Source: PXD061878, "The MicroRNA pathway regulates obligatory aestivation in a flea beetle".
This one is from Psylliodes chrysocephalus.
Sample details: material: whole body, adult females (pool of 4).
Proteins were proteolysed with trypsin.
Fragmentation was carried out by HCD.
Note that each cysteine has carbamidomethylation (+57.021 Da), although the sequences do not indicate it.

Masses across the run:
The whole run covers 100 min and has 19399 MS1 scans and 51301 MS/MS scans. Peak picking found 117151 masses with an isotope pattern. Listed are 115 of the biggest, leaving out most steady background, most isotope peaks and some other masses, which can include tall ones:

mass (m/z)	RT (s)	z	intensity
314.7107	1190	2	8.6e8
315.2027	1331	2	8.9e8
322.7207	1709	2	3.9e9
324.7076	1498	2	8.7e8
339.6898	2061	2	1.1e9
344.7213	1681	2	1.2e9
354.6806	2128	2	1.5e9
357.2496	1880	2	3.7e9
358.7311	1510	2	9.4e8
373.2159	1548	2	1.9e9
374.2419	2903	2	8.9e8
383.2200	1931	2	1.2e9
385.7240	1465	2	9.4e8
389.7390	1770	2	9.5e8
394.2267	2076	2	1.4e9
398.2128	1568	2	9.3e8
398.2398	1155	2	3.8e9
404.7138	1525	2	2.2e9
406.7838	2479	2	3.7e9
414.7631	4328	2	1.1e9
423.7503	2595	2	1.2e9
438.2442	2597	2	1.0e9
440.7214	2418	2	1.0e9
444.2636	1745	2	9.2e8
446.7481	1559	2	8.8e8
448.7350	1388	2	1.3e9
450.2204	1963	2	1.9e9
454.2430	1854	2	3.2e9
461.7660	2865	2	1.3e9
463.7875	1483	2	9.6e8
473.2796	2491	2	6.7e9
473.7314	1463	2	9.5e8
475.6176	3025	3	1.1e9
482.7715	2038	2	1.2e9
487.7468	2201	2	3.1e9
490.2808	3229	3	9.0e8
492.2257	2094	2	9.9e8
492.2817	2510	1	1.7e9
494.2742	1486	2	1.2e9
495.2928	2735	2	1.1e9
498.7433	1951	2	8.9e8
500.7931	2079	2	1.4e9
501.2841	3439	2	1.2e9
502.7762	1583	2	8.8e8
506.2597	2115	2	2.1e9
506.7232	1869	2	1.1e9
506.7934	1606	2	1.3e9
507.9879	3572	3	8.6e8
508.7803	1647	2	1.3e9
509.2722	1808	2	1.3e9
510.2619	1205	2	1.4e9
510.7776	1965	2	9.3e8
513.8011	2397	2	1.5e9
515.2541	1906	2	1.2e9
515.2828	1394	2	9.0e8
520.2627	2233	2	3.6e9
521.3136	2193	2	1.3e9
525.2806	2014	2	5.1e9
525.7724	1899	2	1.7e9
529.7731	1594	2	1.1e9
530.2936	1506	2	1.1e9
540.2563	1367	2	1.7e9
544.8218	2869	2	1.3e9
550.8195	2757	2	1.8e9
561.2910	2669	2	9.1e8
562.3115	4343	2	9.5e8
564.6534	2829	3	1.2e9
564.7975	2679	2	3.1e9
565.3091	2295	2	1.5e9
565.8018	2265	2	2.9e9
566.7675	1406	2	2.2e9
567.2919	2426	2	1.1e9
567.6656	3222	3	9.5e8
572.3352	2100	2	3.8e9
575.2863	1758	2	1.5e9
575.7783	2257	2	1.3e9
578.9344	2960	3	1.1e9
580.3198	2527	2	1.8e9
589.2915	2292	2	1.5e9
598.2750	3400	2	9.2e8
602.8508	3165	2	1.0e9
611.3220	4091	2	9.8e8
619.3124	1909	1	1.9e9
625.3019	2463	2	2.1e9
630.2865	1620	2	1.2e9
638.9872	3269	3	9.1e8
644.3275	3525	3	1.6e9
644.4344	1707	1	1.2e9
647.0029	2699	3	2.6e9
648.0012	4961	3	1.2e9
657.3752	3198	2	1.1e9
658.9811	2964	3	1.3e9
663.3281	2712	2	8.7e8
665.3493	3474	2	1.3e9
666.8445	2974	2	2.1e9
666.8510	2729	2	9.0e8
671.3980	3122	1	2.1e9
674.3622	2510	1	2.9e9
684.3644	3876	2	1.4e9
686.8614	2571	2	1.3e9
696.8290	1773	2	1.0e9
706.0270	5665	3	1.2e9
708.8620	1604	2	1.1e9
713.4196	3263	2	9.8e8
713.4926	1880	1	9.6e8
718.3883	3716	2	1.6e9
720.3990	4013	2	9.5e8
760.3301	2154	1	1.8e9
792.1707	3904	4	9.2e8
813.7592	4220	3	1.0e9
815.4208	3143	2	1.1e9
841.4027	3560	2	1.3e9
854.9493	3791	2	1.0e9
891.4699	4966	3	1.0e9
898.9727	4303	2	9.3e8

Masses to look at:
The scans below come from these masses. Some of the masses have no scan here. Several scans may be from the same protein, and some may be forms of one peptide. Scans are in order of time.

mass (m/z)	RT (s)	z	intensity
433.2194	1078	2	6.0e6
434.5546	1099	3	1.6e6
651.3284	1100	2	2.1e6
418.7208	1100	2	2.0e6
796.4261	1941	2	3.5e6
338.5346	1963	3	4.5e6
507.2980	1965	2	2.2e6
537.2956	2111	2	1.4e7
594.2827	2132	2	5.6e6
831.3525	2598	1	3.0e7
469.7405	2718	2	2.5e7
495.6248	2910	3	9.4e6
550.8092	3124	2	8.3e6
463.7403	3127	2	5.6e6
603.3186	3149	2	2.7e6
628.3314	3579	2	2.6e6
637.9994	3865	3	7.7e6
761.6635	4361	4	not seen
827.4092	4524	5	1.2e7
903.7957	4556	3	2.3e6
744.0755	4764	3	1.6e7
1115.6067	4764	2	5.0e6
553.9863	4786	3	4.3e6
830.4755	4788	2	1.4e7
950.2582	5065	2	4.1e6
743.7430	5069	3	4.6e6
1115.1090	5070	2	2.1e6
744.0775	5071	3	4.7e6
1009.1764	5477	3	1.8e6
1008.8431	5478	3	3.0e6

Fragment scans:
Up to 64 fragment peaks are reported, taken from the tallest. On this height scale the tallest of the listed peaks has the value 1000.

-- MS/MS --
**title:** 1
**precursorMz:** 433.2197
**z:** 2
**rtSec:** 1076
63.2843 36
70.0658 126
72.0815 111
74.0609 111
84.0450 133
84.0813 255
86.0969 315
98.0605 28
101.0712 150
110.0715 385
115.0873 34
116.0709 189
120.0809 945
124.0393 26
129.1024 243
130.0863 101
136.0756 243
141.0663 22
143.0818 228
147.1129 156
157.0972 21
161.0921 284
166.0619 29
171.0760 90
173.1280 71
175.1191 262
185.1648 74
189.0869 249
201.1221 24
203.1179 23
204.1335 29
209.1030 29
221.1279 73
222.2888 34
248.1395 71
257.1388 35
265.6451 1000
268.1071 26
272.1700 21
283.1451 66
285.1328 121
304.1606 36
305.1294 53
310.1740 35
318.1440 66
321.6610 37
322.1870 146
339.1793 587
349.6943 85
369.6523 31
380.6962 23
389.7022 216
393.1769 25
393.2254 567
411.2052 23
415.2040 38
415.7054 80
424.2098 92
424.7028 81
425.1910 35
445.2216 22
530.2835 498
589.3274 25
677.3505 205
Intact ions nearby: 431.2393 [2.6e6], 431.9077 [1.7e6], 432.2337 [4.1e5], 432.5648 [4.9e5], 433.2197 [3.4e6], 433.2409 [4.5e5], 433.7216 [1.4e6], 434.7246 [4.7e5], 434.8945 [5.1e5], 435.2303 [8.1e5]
Peptide candidates:
1. STFHAFR 99%
Assignments:
175.12: y1
322.19: y2
393.23: y3
530.28: y4
265.65: y4²⁺
677.35: y5
339.18: y5²⁺
389.70: y6²⁺
189.09: b2
380.70: y6-H2O²⁺
171.08: b2-H2O
318.14: b3-H2O
161.09: a2
424.21: parent-H2O²⁺
424.70: parent-NH3²⁺
209.10: HA internal
257.14: FH-CO internal
285.13: FH internal
74.06: imm(T)
110.07: imm(H)
120.08: imm(F)

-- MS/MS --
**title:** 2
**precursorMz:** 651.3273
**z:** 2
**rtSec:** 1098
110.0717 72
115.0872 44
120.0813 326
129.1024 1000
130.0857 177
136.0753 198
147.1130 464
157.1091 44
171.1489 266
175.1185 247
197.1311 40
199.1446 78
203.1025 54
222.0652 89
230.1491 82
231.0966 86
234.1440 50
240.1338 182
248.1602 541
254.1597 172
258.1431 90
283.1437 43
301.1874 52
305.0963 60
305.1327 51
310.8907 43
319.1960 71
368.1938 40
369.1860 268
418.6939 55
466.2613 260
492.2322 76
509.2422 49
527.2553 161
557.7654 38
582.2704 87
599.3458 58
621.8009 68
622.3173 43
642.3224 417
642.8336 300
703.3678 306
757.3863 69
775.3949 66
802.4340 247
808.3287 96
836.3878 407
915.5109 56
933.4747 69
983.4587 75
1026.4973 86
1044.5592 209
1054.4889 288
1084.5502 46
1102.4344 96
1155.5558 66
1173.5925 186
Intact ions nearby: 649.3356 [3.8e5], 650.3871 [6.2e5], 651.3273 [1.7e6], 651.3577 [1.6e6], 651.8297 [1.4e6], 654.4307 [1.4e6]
Peptide candidates:
1. RPDGTPPDFATK 99%
Assignments:
147.11: y1
248.16: y2
319.20: y3
466.26: y4
775.39: y7
933.47: y9
254.16: b2
369.19: b3
527.26: b5
836.39: b8
418.69: b8²⁺
983.46: b9
492.23: b9²⁺
1054.49: b10
1155.56: b11
129.10: y1-H2O
130.09: y1-NH3
230.15: y2-H2O
301.19: y3-H2O
757.39: y7-H2O
509.24: b5-H2O
1026.50: a10
642.32: parent-H2O²⁺
120.08: imm(F)

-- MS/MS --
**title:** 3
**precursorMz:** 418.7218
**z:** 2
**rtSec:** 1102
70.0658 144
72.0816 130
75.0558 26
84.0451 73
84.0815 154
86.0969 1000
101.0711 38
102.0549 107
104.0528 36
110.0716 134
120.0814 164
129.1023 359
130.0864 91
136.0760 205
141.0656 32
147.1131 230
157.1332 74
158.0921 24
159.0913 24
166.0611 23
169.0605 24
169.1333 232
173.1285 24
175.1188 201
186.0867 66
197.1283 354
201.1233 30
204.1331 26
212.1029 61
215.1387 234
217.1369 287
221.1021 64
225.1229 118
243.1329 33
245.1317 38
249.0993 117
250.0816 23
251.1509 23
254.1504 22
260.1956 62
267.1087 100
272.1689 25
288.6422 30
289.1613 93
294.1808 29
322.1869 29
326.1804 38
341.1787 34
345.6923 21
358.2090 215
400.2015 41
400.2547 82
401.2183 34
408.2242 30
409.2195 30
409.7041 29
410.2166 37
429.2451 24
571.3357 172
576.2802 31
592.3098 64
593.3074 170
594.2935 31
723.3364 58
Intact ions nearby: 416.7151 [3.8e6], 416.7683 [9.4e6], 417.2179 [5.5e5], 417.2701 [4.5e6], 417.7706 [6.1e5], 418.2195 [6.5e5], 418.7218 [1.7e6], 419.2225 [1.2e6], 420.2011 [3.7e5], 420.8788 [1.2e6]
Peptide candidates:
1. IMYAPNK 99%
Assignments:
147.11: y1
358.21: y3
429.25: y4
592.31: y5
245.13: b2
576.28: b5
129.10: y1-H2O
130.09: y1-NH3
341.18: y3-NH3
217.14: a2
70.07: imm(P)
84.08: imm(K-NH3)
86.10: imm(L/I)
104.05: imm(M)
136.08: imm(Y)

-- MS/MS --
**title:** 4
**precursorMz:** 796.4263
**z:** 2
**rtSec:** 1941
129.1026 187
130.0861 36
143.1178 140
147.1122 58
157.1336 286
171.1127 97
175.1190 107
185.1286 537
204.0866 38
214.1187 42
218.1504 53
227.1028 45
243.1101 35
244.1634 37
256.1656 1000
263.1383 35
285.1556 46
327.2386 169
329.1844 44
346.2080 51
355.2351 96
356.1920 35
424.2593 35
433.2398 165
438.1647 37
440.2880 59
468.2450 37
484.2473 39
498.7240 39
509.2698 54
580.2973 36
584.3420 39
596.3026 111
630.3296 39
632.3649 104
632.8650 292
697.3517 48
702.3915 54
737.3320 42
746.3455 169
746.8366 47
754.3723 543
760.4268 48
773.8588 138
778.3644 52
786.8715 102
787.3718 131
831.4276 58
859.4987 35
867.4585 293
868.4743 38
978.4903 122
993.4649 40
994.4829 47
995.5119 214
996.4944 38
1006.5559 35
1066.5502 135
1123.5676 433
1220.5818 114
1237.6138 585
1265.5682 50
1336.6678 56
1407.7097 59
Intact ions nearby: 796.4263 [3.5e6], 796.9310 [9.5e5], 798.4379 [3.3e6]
Peptide candidates:
1. AIAVNGAQLGTYSQAK 99%
Assignments:
147.11: y1
218.15: y2
346.21: y3
433.24: y4
596.30: y5
697.35: y6
754.37: y7
867.46: y8
995.51: y9
1066.55: y10
1123.57: y11
1237.61: y12
1336.67: y13
1407.71: y14
185.13: b2
256.17: b3
355.24: b4
129.10: y1-H2O
130.09: y1-NH3
329.18: y3-NH3
978.49: y9-NH3
1220.58: y12-NH3
509.27: b6-NH3
157.13: a2
327.24: a4
143.12: AV-CO internal
171.11: AV internal
214.12: VN internal
243.11: NGA internal
285.16: AVN internal

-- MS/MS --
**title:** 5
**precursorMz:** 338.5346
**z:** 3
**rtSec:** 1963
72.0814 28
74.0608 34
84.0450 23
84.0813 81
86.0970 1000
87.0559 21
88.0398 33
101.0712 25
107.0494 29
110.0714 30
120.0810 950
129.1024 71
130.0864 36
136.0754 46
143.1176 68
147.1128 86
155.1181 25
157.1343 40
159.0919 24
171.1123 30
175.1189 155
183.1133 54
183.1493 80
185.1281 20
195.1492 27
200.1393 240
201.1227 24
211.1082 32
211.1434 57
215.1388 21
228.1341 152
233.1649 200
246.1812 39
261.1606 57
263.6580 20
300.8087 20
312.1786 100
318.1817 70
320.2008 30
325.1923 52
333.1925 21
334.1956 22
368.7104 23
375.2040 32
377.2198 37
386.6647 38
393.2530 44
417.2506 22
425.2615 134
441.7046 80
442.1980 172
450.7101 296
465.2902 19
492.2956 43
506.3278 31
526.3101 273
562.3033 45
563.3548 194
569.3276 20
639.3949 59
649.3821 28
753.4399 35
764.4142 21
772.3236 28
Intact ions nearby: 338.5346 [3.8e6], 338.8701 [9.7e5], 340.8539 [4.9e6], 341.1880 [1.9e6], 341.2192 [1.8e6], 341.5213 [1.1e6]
Peptide candidates:
1. FLNITLHR 99%
Assignments:
175.12: y1
312.18: y2
425.26: y3
526.31: y4
263.66: y4²⁺
639.39: y5
320.20: y5²⁺
753.44: y6
377.22: y6²⁺
261.16: b2
375.20: b3
368.71: y6-NH3²⁺
233.16: a2
200.14: LN-CO internal
215.14: IT internal
228.13: LN internal
74.06: imm(T)
86.10: imm(L/I)
87.06: imm(N)
110.07: imm(H)
120.08: imm(F)

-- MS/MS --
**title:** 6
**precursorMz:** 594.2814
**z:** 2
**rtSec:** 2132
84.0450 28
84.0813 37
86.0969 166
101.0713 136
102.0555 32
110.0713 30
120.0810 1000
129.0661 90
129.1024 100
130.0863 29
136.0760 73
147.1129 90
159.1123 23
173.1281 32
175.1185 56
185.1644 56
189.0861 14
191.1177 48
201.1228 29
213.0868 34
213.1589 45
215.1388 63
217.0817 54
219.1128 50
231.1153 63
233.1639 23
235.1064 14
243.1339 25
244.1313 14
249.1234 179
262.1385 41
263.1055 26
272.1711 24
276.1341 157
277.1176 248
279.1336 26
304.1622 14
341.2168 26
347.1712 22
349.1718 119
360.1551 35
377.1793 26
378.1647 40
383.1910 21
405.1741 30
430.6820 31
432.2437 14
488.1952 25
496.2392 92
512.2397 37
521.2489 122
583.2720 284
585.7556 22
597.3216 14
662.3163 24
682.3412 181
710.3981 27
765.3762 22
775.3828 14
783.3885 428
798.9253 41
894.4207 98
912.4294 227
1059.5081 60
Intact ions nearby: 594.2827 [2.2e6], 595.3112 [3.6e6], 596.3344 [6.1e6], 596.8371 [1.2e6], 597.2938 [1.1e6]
Peptide candidates:
1. GAFETVSFSDK 99%
Assignments:
147.11: y1
262.14: y2
349.17: y3
496.24: y4
583.27: y5
682.34: y6
783.39: y7
912.43: y8
1059.51: y9
129.07: b2
276.13: b3
405.17: b4
129.10: y1-H2O
130.09: y1-NH3
244.13: y2-H2O
765.38: y7-H2O
383.19: y7-H2O²⁺
894.42: y8-H2O
521.25: y9-H2O²⁺
101.07: a2
377.18: a4
173.13: TV-CO internal
191.12: AF-CO internal
201.12: TV internal
219.11: AF internal
235.11: SF internal
249.12: FE-CO internal
277.12: FE internal
360.16: FET-H2O internal
378.16: FET internal
84.05: imm(E-H2O)
84.08: imm(K-NH3)
102.06: imm(E)
120.08: imm(F)

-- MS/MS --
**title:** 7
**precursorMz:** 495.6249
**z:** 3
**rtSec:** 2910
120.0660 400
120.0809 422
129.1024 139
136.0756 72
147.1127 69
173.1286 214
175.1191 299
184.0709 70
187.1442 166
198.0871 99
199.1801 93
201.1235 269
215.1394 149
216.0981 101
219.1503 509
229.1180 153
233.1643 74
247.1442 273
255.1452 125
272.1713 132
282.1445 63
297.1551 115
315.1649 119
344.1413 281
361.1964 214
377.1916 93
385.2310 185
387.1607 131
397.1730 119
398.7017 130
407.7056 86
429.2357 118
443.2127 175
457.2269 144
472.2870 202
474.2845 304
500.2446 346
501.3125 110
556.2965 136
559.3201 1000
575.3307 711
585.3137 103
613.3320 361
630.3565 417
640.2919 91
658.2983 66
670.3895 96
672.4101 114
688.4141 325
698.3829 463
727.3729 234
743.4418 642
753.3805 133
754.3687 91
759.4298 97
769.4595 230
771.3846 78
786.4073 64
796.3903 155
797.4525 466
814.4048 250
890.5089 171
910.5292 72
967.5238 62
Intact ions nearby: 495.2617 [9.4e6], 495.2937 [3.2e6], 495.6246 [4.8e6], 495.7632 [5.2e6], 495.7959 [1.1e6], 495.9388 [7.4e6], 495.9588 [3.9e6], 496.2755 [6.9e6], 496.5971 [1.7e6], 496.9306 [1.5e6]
Peptide candidates:
1. IIREEGVLTLWR 99%
Assignments:
175.12: y1
361.20: y2
474.28: y3
575.33: y4
688.41: y5
698.38: b6
797.45: b7
910.53: b8
199.18: a2
670.39: a6
769.46: a7
Likely interfering peptide: RDDLLNSLSSIPR (3+), giving y2 272.17, b3 387.16, y4 472.29, b4 500.24, y5 559.32, b5 613.33, b6 727.37, b7 814.40

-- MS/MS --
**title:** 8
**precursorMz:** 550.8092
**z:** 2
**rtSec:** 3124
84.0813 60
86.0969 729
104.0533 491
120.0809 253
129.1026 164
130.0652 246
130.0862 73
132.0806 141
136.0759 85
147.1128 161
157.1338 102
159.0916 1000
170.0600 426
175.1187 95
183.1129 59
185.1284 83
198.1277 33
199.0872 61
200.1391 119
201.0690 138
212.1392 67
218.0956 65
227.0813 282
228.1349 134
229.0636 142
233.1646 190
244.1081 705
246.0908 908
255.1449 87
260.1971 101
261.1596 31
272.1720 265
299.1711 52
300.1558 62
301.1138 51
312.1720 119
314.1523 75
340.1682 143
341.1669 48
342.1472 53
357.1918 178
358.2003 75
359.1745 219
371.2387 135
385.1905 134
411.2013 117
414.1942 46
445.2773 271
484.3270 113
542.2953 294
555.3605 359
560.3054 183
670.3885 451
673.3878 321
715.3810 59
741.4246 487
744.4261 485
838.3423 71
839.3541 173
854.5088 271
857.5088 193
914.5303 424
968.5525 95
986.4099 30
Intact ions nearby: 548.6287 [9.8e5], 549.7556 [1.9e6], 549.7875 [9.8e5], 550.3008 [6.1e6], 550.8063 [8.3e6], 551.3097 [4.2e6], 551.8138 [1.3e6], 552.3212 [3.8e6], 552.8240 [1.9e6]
Peptide candidates:
1. WGLALDGQLK 99%
Assignments:
147.11: y1
260.20: y2
445.28: y4
560.31: y5
673.39: y6
744.43: y7
857.51: y8
914.53: y9
244.11: b2
357.19: b3
129.10: y1-H2O
130.09: y1-NH3
542.30: parent-NH3²⁺
299.17: GQL internal
300.16: ALD internal
301.11: DGQ internal
84.08: imm(K-NH3)
86.10: imm(L/I)
159.09: imm(W)
Likely interfering peptide: MNLADALVPR (2+), giving y1 175.12, b2 246.09, y2 272.17, b3 359.17, y3 371.24, y4 484.33, y5 555.36, y6 670.39, y7 741.42, y8 854.51, y9 968.55

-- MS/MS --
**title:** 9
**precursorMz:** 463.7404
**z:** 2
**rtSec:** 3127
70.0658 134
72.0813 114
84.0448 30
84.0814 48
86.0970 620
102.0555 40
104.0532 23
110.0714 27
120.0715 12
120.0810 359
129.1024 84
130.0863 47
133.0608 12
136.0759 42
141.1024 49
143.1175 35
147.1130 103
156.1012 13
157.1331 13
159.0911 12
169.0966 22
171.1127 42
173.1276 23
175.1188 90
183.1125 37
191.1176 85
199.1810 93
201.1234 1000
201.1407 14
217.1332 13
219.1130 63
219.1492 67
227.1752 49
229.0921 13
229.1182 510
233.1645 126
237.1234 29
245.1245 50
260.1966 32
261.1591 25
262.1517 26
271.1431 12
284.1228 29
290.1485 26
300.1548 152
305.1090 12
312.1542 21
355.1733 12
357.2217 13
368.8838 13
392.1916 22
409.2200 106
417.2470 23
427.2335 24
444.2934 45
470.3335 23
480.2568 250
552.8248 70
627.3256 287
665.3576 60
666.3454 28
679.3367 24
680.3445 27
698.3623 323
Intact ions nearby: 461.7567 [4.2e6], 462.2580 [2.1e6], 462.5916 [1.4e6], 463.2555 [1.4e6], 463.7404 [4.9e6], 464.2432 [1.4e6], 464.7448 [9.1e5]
Peptide candidates:
1. DLAFAFSR 99%
Assignments:
175.12: y1
262.15: y2
409.22: y3
480.26: y4
627.33: y5
698.36: y6
229.12: b2
300.15: b3
245.12: y2-NH3
392.19: y3-NH3
201.12: a2
191.12: AF-CO internal
219.11: AF internal
290.15: AFA internal
86.10: imm(L/I)
120.08: imm(F)

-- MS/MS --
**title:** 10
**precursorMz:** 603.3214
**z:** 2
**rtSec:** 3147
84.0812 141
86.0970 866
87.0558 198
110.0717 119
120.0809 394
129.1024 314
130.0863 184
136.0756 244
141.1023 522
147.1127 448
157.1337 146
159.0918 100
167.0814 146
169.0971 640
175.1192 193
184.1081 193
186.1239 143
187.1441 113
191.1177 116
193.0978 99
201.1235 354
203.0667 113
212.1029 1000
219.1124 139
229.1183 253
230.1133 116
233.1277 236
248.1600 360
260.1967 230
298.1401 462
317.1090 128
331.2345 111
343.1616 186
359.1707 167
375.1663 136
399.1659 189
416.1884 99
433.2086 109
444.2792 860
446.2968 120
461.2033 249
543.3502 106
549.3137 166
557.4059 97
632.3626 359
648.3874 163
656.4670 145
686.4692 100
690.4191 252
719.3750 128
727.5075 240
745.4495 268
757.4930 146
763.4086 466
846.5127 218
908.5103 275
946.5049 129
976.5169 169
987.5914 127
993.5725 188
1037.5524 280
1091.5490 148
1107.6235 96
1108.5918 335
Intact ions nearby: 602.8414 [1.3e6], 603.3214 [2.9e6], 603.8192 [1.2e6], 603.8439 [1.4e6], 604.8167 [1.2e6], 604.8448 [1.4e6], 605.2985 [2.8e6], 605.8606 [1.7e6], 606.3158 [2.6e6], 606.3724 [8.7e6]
Peptide candidates:
1. PAEYIGESVLK 99%
Assignments:
147.11: y1
260.20: y2
446.30: y4
632.36: y6
745.45: y7
908.51: y8
1037.55: y9
1108.59: y10
169.10: b2
298.14: b3
461.20: b4
129.10: y1-H2O
130.09: y1-NH3
141.10: a2
433.21: a4
84.08: imm(K-NH3)
86.10: imm(L/I)
136.08: imm(Y)

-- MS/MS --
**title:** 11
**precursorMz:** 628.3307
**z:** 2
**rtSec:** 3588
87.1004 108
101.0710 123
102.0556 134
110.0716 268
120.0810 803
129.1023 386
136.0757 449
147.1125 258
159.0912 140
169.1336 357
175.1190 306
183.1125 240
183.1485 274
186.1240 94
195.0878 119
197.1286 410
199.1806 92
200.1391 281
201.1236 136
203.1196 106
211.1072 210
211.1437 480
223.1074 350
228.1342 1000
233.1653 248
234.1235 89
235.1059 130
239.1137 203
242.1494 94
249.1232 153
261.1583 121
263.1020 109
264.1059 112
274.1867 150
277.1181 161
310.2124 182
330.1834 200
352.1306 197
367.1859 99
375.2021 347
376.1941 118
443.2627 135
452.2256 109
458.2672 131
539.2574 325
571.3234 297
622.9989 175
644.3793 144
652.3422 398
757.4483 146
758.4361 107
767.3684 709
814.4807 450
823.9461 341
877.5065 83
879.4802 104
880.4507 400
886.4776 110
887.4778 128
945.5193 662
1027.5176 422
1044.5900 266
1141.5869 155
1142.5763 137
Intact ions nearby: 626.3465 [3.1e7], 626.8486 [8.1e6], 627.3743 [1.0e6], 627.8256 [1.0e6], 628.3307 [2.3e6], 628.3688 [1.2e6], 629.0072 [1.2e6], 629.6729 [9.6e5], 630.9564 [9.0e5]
Peptide candidates:
1. LNFLDLSYNR isolated at M+1 99%
Assignments:
175.12: y1
452.23: y3
539.26: y4
652.34: y5
767.37: y6
880.45: y7
1027.52: y8
228.13: b2
375.20: b3
211.11: b2-NH3
200.14: a2
120.08: imm(F)
136.08: imm(Y)

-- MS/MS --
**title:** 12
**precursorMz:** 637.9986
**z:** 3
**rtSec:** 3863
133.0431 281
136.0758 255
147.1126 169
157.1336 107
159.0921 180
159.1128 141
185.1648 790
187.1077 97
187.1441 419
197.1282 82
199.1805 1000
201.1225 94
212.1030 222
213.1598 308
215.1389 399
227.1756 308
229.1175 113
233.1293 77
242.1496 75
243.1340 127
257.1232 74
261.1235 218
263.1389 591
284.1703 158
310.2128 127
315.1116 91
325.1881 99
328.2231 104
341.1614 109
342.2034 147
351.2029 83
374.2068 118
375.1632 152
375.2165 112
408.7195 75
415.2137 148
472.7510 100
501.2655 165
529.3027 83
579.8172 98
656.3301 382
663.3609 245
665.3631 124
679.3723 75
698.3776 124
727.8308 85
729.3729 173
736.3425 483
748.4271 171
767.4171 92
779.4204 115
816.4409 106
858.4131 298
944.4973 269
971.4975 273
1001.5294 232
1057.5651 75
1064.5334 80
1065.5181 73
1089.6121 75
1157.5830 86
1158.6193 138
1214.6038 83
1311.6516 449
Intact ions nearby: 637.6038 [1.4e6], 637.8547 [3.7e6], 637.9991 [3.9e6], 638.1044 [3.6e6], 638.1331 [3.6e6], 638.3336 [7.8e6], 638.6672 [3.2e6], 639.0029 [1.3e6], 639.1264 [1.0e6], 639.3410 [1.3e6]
Peptide candidates:
1. LITICPGWIESNIMHK 99%
Assignments:
147.11: y1
284.17: y2
415.21: y3
729.37: y6
858.41: y7
971.50: y8
1157.58: y9
1214.60: y10
1311.65: y11
656.33: y11²⁺
736.34: y12²⁺
227.18: b2
328.22: b3
727.83: y12-NH3²⁺
310.21: b3-H2O
199.18: a2
315.11: CPG internal
341.16: PGW internal
133.04: imm(C(cam))
159.09: imm(W)

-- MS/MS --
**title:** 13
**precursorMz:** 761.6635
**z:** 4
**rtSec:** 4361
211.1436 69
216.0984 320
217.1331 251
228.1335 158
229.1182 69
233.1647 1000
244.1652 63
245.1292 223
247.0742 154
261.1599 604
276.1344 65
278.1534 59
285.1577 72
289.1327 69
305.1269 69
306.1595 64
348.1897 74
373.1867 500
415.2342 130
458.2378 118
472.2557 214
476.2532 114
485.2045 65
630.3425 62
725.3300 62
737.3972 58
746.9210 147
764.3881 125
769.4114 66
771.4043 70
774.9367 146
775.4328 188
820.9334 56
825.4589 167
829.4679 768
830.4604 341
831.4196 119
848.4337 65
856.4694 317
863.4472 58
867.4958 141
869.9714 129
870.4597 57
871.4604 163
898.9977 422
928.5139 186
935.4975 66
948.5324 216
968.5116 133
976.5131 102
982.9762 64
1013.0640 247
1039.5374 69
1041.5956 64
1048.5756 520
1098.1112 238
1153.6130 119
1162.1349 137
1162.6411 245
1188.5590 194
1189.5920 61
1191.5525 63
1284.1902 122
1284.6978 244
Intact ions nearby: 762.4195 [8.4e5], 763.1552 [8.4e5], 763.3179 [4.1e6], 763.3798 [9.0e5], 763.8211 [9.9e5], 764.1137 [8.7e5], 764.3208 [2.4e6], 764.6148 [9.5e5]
Peptide candidates: no peptide assigned

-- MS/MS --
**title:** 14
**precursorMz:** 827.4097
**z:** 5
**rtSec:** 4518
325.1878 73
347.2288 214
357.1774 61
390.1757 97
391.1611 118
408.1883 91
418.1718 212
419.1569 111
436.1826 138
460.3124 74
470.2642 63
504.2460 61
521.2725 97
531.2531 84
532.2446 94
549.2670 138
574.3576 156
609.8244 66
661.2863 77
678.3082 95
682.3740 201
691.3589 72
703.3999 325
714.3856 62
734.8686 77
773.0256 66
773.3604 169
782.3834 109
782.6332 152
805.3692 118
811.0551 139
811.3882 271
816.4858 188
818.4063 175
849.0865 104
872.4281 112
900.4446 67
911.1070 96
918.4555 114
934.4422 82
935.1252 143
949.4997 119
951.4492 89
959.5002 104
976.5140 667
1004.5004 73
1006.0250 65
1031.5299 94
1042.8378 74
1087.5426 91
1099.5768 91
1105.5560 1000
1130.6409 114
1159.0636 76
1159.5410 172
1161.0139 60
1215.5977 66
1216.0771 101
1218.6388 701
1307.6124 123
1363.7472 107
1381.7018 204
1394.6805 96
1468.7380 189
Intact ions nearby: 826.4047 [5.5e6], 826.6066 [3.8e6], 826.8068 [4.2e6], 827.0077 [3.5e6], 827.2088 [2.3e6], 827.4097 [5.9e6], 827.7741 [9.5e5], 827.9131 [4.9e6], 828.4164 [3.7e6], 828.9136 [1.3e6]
Peptide candidates: unidentified

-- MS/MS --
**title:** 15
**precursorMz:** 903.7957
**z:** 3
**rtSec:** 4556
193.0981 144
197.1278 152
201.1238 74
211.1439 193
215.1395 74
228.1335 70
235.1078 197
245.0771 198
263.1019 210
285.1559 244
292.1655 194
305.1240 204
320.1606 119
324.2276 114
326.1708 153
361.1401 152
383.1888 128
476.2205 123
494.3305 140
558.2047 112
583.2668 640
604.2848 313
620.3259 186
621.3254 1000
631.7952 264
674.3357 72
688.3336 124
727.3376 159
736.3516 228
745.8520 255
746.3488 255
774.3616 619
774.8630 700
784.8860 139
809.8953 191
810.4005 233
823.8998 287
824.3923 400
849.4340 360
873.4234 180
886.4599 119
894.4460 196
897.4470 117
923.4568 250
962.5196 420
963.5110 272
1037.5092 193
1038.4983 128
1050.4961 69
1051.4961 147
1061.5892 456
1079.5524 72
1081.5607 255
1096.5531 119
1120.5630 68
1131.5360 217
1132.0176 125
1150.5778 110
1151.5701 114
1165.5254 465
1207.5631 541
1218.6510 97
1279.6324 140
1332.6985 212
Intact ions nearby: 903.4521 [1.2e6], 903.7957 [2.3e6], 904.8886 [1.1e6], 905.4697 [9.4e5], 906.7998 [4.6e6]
Peptide candidates:
1. DFVDHISHVDPIDGVVLIDPDYVK isolated at M+2 99%
Assignments:
621.33: y5
736.35: y6
849.43: y7
962.52: y8
1061.59: y9
1332.70: y12
263.10: b2
727.34: b6
476.22: b8²⁺
1050.50: b9
1165.53: b10
583.27: b10²⁺
631.80: b11²⁺
688.33: b12²⁺
745.85: b13²⁺
774.36: b14²⁺
823.90: b15²⁺
873.42: b16²⁺
235.11: a2
897.45: parent-NH3³⁺
201.12: IS internal
211.14: PI internal
326.17: DPI internal
746.35: b13²⁺ 13C
774.86: b14²⁺ 13C
1051.50: b9 13C

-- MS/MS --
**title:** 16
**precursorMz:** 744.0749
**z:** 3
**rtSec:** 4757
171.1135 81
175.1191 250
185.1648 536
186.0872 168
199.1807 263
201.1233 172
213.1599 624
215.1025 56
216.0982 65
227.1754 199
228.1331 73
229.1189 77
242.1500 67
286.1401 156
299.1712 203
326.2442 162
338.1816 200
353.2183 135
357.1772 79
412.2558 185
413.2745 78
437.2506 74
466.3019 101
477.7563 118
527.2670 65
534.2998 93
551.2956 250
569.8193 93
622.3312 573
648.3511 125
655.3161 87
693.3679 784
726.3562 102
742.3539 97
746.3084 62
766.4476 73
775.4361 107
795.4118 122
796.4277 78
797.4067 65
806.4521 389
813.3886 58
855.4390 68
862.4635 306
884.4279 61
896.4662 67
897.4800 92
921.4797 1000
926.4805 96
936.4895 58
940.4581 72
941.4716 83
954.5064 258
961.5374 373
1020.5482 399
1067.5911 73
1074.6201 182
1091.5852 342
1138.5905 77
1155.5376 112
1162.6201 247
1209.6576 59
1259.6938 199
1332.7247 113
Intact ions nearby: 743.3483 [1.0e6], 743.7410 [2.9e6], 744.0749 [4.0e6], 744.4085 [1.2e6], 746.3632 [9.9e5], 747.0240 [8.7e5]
Peptide candidates:
1. VIISAGPAGMGLAAVDIAANVYR isolated at M+1 99%
Assignments:
175.12: y1
338.18: y2
437.25: y3
551.30: y4
622.33: y5
693.37: y6
806.45: y7
921.48: y8
1020.55: y9
1091.59: y10
1162.62: y11
1332.72: y13
213.16: b2
326.24: b3
413.27: b4
766.45: b9
897.48: b10
954.51: b11
1067.59: b12
1209.66: b14
466.30: b5-H2O
936.49: b11-H2O
185.16: a2
171.11: GL internal
186.09: AN internal
199.18: II-CO internal
201.12: IS internal
215.10: VD internal
216.10: SAG internal
227.18: II internal
229.12: DI internal
242.15: GLA internal
286.14: AVD internal
357.18: AAVD internal
527.27: PAGMGL internal

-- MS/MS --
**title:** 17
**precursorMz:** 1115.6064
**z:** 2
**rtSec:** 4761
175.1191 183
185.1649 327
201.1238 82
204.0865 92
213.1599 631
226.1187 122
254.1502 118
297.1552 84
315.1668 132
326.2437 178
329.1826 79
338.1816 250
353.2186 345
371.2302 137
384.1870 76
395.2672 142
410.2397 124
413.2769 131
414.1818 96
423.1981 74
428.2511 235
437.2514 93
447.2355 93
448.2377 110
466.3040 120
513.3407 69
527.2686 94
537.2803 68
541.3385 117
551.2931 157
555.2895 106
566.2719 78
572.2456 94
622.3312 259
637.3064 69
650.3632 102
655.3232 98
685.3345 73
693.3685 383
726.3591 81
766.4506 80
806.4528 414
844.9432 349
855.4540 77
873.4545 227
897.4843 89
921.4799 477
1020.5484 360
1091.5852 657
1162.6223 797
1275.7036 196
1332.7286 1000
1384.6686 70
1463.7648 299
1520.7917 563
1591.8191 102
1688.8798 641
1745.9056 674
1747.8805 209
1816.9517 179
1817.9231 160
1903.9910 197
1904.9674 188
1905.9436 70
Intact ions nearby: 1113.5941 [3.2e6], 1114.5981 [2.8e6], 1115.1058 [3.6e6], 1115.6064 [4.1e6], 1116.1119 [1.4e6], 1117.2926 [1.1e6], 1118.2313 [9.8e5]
Peptide candidates:
1. VIISAGPAGMGLAAVDIAANVYR isolated at M+1 99%
Assignments:
175.12: y1
338.18: y2
437.25: y3
551.29: y4
622.33: y5
693.37: y6
806.45: y7
921.48: y8
1020.55: y9
1091.59: y10
1162.62: y11
1275.70: y12
1332.73: y13
1463.76: y14
1520.79: y15
1591.82: y16
1688.88: y17
844.94: y17²⁺
1745.91: y18
873.45: y18²⁺
1816.95: y19
213.16: b2
326.24: b3
413.28: b4
541.34: b6
766.45: b9
897.48: b10
395.27: b4-H2O
466.30: b5-H2O
185.16: a2
513.34: a6
201.12: IS internal
226.12: AGP internal
297.16: AGPA internal
329.18: ISAG internal
414.18: PAGMG internal
527.27: PAGMGL internal

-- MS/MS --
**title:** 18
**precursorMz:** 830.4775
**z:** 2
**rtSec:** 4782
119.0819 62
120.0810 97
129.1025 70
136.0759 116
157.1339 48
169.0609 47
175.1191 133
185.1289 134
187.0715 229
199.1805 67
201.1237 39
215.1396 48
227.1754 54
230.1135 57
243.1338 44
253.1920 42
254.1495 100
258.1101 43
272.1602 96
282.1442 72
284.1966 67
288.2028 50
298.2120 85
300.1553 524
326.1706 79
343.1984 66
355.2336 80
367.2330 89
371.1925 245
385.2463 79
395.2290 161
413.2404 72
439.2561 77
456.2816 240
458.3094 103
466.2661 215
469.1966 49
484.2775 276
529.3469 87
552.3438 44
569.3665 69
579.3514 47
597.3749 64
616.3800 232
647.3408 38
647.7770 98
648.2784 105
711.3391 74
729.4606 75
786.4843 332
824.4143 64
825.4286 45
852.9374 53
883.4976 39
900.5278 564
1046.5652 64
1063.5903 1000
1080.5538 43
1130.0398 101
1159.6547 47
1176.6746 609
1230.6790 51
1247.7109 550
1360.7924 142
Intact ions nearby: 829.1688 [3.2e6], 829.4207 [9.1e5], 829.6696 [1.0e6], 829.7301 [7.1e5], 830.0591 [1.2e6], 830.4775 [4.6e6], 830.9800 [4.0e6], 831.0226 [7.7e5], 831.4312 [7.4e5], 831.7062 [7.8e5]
Peptide candidates:
1. EGILALYNGLSAGLLR 99%
Assignments:
175.12: y1
288.20: y2
458.31: y4
529.35: y5
616.38: y6
729.46: y7
786.48: y8
900.53: y9
1063.59: y10
1176.67: y11
1247.71: y12
1360.79: y13
187.07: b2
300.16: b3
413.24: b4
484.28: b5
883.50: y9-NH3
1046.57: y10-NH3
1159.65: y11-NH3
1230.68: y12-NH3
169.06: b2-H2O
282.14: b3-H2O
395.23: b4-H2O
466.27: b5-H2O
579.35: b6-H2O
272.16: a3
385.25: a4
456.28: a5
157.13: LA-CO internal
185.13: LA internal
199.18: IL-CO internal
201.12: LS internal
227.18: IL internal
284.20: GIL internal
298.21: ILA internal
355.23: GILA internal
136.08: imm(Y)

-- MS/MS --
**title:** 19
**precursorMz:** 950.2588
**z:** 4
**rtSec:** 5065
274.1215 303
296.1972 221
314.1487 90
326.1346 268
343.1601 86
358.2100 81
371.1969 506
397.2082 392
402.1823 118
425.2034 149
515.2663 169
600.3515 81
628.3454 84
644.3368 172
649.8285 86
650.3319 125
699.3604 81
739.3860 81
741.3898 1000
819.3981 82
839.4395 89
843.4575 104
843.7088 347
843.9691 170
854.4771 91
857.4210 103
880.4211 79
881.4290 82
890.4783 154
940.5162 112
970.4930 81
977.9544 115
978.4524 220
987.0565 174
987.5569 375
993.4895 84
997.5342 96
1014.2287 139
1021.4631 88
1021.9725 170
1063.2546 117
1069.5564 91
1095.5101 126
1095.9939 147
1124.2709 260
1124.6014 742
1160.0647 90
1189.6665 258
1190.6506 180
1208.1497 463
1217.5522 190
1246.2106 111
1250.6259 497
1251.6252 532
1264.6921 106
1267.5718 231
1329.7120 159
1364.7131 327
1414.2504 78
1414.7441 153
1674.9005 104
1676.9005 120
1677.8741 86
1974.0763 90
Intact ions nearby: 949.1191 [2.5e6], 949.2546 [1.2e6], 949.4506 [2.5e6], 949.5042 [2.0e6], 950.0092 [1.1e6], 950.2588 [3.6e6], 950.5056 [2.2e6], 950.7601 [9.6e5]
Peptide candidates:
1. LCLGALGGDLVAELPFILMHPKPEEEIIPPSTPSR isolated at M+1 90%
Assignments:
644.34: y6
741.39: y7
371.20: y7²⁺
854.48: y8
1676.90: y15
1208.15: y21²⁺
1264.69: y22²⁺
843.46: y22³⁺
1364.71: y24²⁺
1414.25: y25²⁺
274.12: b2
515.27: b5
628.35: b6
857.42: b9
970.49: b10
1069.56: b11
1251.63: b13-H2O
600.35: a6
343.16: LGGD internal
358.21: LPF internal
402.18: CLGA internal
1414.74: y25²⁺ 13C

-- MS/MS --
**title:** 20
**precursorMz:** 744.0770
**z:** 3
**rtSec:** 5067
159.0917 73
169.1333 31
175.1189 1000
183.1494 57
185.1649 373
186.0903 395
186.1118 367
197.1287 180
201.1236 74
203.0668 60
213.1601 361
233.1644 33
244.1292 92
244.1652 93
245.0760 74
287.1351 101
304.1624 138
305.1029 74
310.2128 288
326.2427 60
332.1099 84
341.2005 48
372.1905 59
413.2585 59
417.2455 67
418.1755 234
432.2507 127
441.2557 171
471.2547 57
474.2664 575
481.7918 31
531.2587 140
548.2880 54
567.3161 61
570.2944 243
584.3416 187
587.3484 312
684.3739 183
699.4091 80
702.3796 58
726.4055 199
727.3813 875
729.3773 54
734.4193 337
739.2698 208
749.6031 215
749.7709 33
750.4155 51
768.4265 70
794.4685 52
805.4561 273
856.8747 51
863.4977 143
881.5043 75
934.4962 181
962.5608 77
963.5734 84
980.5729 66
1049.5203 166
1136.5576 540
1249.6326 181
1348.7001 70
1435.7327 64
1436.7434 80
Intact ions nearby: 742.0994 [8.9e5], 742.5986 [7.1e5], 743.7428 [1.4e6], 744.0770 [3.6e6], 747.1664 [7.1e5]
Peptide candidates:
1. IVLSGNPLSVISDEAFIGLER isolated at M+1 99%
Assignments:
175.12: y1
304.16: y2
417.25: y3
474.27: y4
587.35: y5
734.42: y6
805.46: y7
934.50: y8
1049.52: y9
1136.56: y10
1249.63: y11
1348.70: y12
1435.73: y13
213.16: b2
326.24: b3
584.34: b6
794.47: b8
881.50: b9
980.57: b10
287.14: y2-NH3
567.32: b6-NH3
863.50: b9-H2O
962.56: b10-H2O
185.16: a2
201.12: LS internal
203.07: SD internal
245.08: DE internal
332.11: SDE internal
1436.74: y13 13C

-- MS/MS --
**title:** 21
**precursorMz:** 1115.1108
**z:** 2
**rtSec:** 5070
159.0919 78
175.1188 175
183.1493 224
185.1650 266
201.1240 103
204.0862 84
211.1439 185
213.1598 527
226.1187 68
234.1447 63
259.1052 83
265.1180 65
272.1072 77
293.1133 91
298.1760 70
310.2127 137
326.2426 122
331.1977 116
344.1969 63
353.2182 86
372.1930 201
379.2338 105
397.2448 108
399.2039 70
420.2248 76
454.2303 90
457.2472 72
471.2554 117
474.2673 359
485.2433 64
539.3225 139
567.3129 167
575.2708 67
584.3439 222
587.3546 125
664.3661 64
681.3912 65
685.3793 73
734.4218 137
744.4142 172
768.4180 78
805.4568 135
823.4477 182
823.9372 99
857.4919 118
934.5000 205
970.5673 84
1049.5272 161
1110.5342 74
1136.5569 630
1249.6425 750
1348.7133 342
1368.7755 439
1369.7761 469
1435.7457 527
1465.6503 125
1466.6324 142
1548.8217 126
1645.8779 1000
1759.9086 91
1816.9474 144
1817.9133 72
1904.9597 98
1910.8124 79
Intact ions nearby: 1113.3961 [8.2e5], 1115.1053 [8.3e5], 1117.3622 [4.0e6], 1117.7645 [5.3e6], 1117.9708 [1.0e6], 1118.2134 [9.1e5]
Peptide candidates:
1. IVLSGNPLSVISDEAFIGLER 99%
Assignments:
175.12: y1
474.27: y4
587.35: y5
734.42: y6
805.46: y7
934.50: y8
1049.53: y9
1136.56: y10
1249.64: y11
1348.71: y12
1435.75: y13
1548.82: y14
1645.88: y15
823.45: y15²⁺
1759.91: y16
1816.95: y17
213.16: b2
326.24: b3
584.34: b6
681.39: b7
567.31: b6-NH3
664.37: b7-NH3
185.17: a2
183.15: PL-CO internal
201.12: LS internal
211.14: PL internal
259.11: SGN internal
298.18: PLS internal
397.24: PLSV internal

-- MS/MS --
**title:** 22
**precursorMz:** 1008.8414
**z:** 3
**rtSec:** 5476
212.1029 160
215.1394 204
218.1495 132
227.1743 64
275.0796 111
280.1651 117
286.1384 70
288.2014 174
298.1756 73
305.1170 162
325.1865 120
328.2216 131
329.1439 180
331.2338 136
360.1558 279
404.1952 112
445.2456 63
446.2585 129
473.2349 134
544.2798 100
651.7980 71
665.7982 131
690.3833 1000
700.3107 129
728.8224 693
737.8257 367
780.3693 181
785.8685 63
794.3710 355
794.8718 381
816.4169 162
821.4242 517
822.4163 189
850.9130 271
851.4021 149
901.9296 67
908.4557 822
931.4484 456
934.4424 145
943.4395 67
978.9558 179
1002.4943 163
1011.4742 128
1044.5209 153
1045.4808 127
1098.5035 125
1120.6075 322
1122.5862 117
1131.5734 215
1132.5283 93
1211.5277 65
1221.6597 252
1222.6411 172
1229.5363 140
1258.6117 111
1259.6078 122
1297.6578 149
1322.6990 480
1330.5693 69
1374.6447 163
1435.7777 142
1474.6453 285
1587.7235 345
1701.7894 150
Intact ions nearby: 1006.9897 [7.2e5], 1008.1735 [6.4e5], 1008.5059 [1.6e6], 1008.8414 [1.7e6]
Peptide candidates:
1. DGIPLHFCASMTSGLITTIVSMPFDIAK isolated at M+2 99%
Assignments:
218.15: y2
331.23: y3
446.26: y4
690.38: y6
821.42: y7
908.46: y8
1120.61: y10
1221.66: y11
1322.70: y12
1435.78: y13
286.14: b3
1011.47: b9
1098.50: b10
1229.54: b11
1330.57: b12
665.80: b12²⁺
1474.65: b14
737.83: b14²⁺
1587.72: b15
794.37: b15²⁺
850.91: b16²⁺
1211.53: b11-H2O
700.31: b13-H2O²⁺
728.82: b14-H2O²⁺
1002.49: parent-NH3³⁺
215.14: IT internal
227.17: LI internal
328.22: LIT internal
360.16: PFD internal
544.28: PFDIA internal
794.87: b15²⁺ 13C

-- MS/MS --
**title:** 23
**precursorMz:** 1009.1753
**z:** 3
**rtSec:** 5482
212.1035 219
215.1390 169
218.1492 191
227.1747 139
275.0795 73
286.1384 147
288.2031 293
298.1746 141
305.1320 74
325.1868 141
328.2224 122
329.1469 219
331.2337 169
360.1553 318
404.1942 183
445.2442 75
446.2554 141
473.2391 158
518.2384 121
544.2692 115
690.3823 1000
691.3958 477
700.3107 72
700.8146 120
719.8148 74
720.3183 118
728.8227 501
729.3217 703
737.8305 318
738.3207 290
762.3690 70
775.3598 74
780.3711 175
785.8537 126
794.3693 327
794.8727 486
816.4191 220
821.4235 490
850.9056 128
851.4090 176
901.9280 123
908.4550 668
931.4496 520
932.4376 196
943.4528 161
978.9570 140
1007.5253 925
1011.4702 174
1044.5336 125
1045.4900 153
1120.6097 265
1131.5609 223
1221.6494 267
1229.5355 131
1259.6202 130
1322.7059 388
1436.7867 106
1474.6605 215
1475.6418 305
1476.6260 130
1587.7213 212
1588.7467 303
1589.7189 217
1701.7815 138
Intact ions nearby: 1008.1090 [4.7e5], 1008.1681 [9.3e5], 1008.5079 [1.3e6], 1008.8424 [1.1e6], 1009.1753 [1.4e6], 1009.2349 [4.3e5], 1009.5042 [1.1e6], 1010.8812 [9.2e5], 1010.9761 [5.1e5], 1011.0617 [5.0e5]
Peptide candidates:
1. DGIPLHFCASMTSGLITTIVSMPFDIAK isolated at M+3 99%
Assignments:
218.15: y2
331.23: y3
446.26: y4
690.38: y6
821.42: y7
908.46: y8
1007.53: y9
1120.61: y10
1221.65: y11
1322.71: y12
286.14: b3
1011.47: b9
1229.54: b11
1474.66: b14
737.83: b14²⁺
1587.72: b15
794.37: b15²⁺
850.91: b16²⁺
700.31: b13-H2O²⁺
728.82: b14-H2O²⁺
215.14: IT internal
227.17: LI internal
328.22: LIT internal
360.16: PFD internal
473.24: PFDI internal
700.81: b13-H2O²⁺ 13C
729.32: b14-H2O²⁺ 13C
794.87: b15²⁺ 13C
851.41: b16²⁺ 13C

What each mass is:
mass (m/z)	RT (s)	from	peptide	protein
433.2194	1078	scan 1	STFHAFR	Mitochondrial 2-oxoglutarate/malate carrier protein (A0A9P0CAR4)
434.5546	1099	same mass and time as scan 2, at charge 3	RPDGTPPDFATK	Mitochondrial 2-oxoglutarate/malate carrier protein (A0A9P0CAR4)
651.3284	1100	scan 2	RPDGTPPDFATK	Mitochondrial 2-oxoglutarate/malate carrier protein (A0A9P0CAR4)
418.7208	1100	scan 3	IMYAPNK	Arrestin C-terminal-like domain-containing protein (A0A9P0GI67)
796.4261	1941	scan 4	AIAVNGAQLGTYSQAK	Mitochondrial 2-oxoglutarate/malate carrier protein (A0A9P0CAR4)
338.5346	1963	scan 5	FLNITLHR	CTP synthase (A0A9P0D6P0)
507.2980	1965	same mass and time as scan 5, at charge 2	FLNITLHR	CTP synthase (A0A9P0D6P0)
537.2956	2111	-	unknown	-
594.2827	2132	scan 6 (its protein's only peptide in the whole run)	GAFETVSFSDK	Enoyl reductase (ER) domain-containing protein (A0A9P0D6D8) (rests on one peptide)
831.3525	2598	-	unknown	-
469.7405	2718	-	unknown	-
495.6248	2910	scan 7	IIREEGVLTLWR	Mitochondrial 2-oxoglutarate/malate carrier protein (A0A9P0CAR4)
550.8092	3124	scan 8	WGLALDGQLK	Arrestin C-terminal-like domain-containing protein (A0A9P0GI67)
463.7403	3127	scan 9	DLAFAFSR	Enhancer of mRNA-decapping protein 4 (A0A9P0CY00)
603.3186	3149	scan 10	PAEYIGESVLK	Uncharacterized protein (A0A9P0GJU6)
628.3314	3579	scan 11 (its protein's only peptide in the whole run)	LNFLDLSYNR isolated at M+1	Regulatory protein zeste (A0A9P0D6A4) (rests on one peptide)
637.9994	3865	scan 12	LITICPGWIESNIMHK	Uncharacterized protein (A0A9P0GJU6)
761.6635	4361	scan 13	unknown	-
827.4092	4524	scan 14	unknown	-
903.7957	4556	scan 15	DFVDHISHVDPIDGVVLIDPDYVK isolated at M+2	Arrestin C-terminal-like domain-containing protein (A0A9P0GI67)
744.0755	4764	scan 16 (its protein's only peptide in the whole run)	VIISAGPAGMGLAAVDIAANVYR isolated at M+1	Enoyl reductase (ER) domain-containing protein (A0A9P0D6D8) (rests on one peptide)
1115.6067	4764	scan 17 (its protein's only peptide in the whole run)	VIISAGPAGMGLAAVDIAANVYR isolated at M+1	Enoyl reductase (ER) domain-containing protein (A0A9P0D6D8) (rests on one peptide)
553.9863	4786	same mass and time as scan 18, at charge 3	EGILALYNGLSAGLLR	Mitochondrial 2-oxoglutarate/malate carrier protein (A0A9P0CAR4)
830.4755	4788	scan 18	EGILALYNGLSAGLLR	Mitochondrial 2-oxoglutarate/malate carrier protein (A0A9P0CAR4)
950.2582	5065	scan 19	LCLGALGGDLVAELPFILMHPKPEEEIIPPSTPSR isolated at M+1	Arrestin C-terminal-like domain-containing protein (A0A9P0GI67)
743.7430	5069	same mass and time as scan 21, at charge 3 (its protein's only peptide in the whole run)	IVLSGNPLSVISDEAFIGLER	Regulatory protein zeste (A0A9P0D6A4) (rests on one peptide)
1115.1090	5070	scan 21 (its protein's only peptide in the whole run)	IVLSGNPLSVISDEAFIGLER	Regulatory protein zeste (A0A9P0D6A4) (rests on one peptide)
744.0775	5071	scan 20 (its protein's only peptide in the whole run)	IVLSGNPLSVISDEAFIGLER isolated at M+1	Regulatory protein zeste (A0A9P0D6A4) (rests on one peptide)
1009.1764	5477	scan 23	DGIPLHFCASMTSGLITTIVSMPFDIAK isolated at M+3	Mitochondrial 2-oxoglutarate/malate carrier protein (A0A9P0CAR4)
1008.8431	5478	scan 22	DGIPLHFCASMTSGLITTIVSMPFDIAK isolated at M+2	Mitochondrial 2-oxoglutarate/malate carrier protein (A0A9P0CAR4)

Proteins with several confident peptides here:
- Scans 1, 2, 4, 7, 18, 22 and 23: 6 peptides of Mitochondrial 2-oxoglutarate/malate carrier protein (PSYICH_LOCUS2028, A0A9P0CAR4). These scans cover residues 51-57, 63-78, 99-110, 159-170, 179-194 and 205-232 of its 308 residues.
- Scans 3, 8, 15 and 19: 4 peptides of Arrestin C-terminal-like domain-containing protein (PSYICH_LOCUS14119, A0A9P0GI67). These scans cover residues 30-53, 177-183, 293-302 and 335-369 of its 415 residues.
- Scans 6, 16 and 17: 2 peptides of Enoyl reductase (ER) domain-containing protein (PSYICH_LOCUS15516, A0A9P0D6D8). These scans cover residues 167-189 and 209-219 of its 345 residues.
- Scans 10 and 12: 2 peptides of Uncharacterized protein (PSYICH_LOCUS13008, A0A9P0GJU6). These scans cover residues 180-195 and 217-227 of its 261 residues.
- Scans 11, 20 and 21: 2 peptides of Regulatory protein zeste (PSYICH_LOCUS14759, A0A9P0D6A4). These scans cover residues 336-356 and 1036-1045 of its 1400 residues.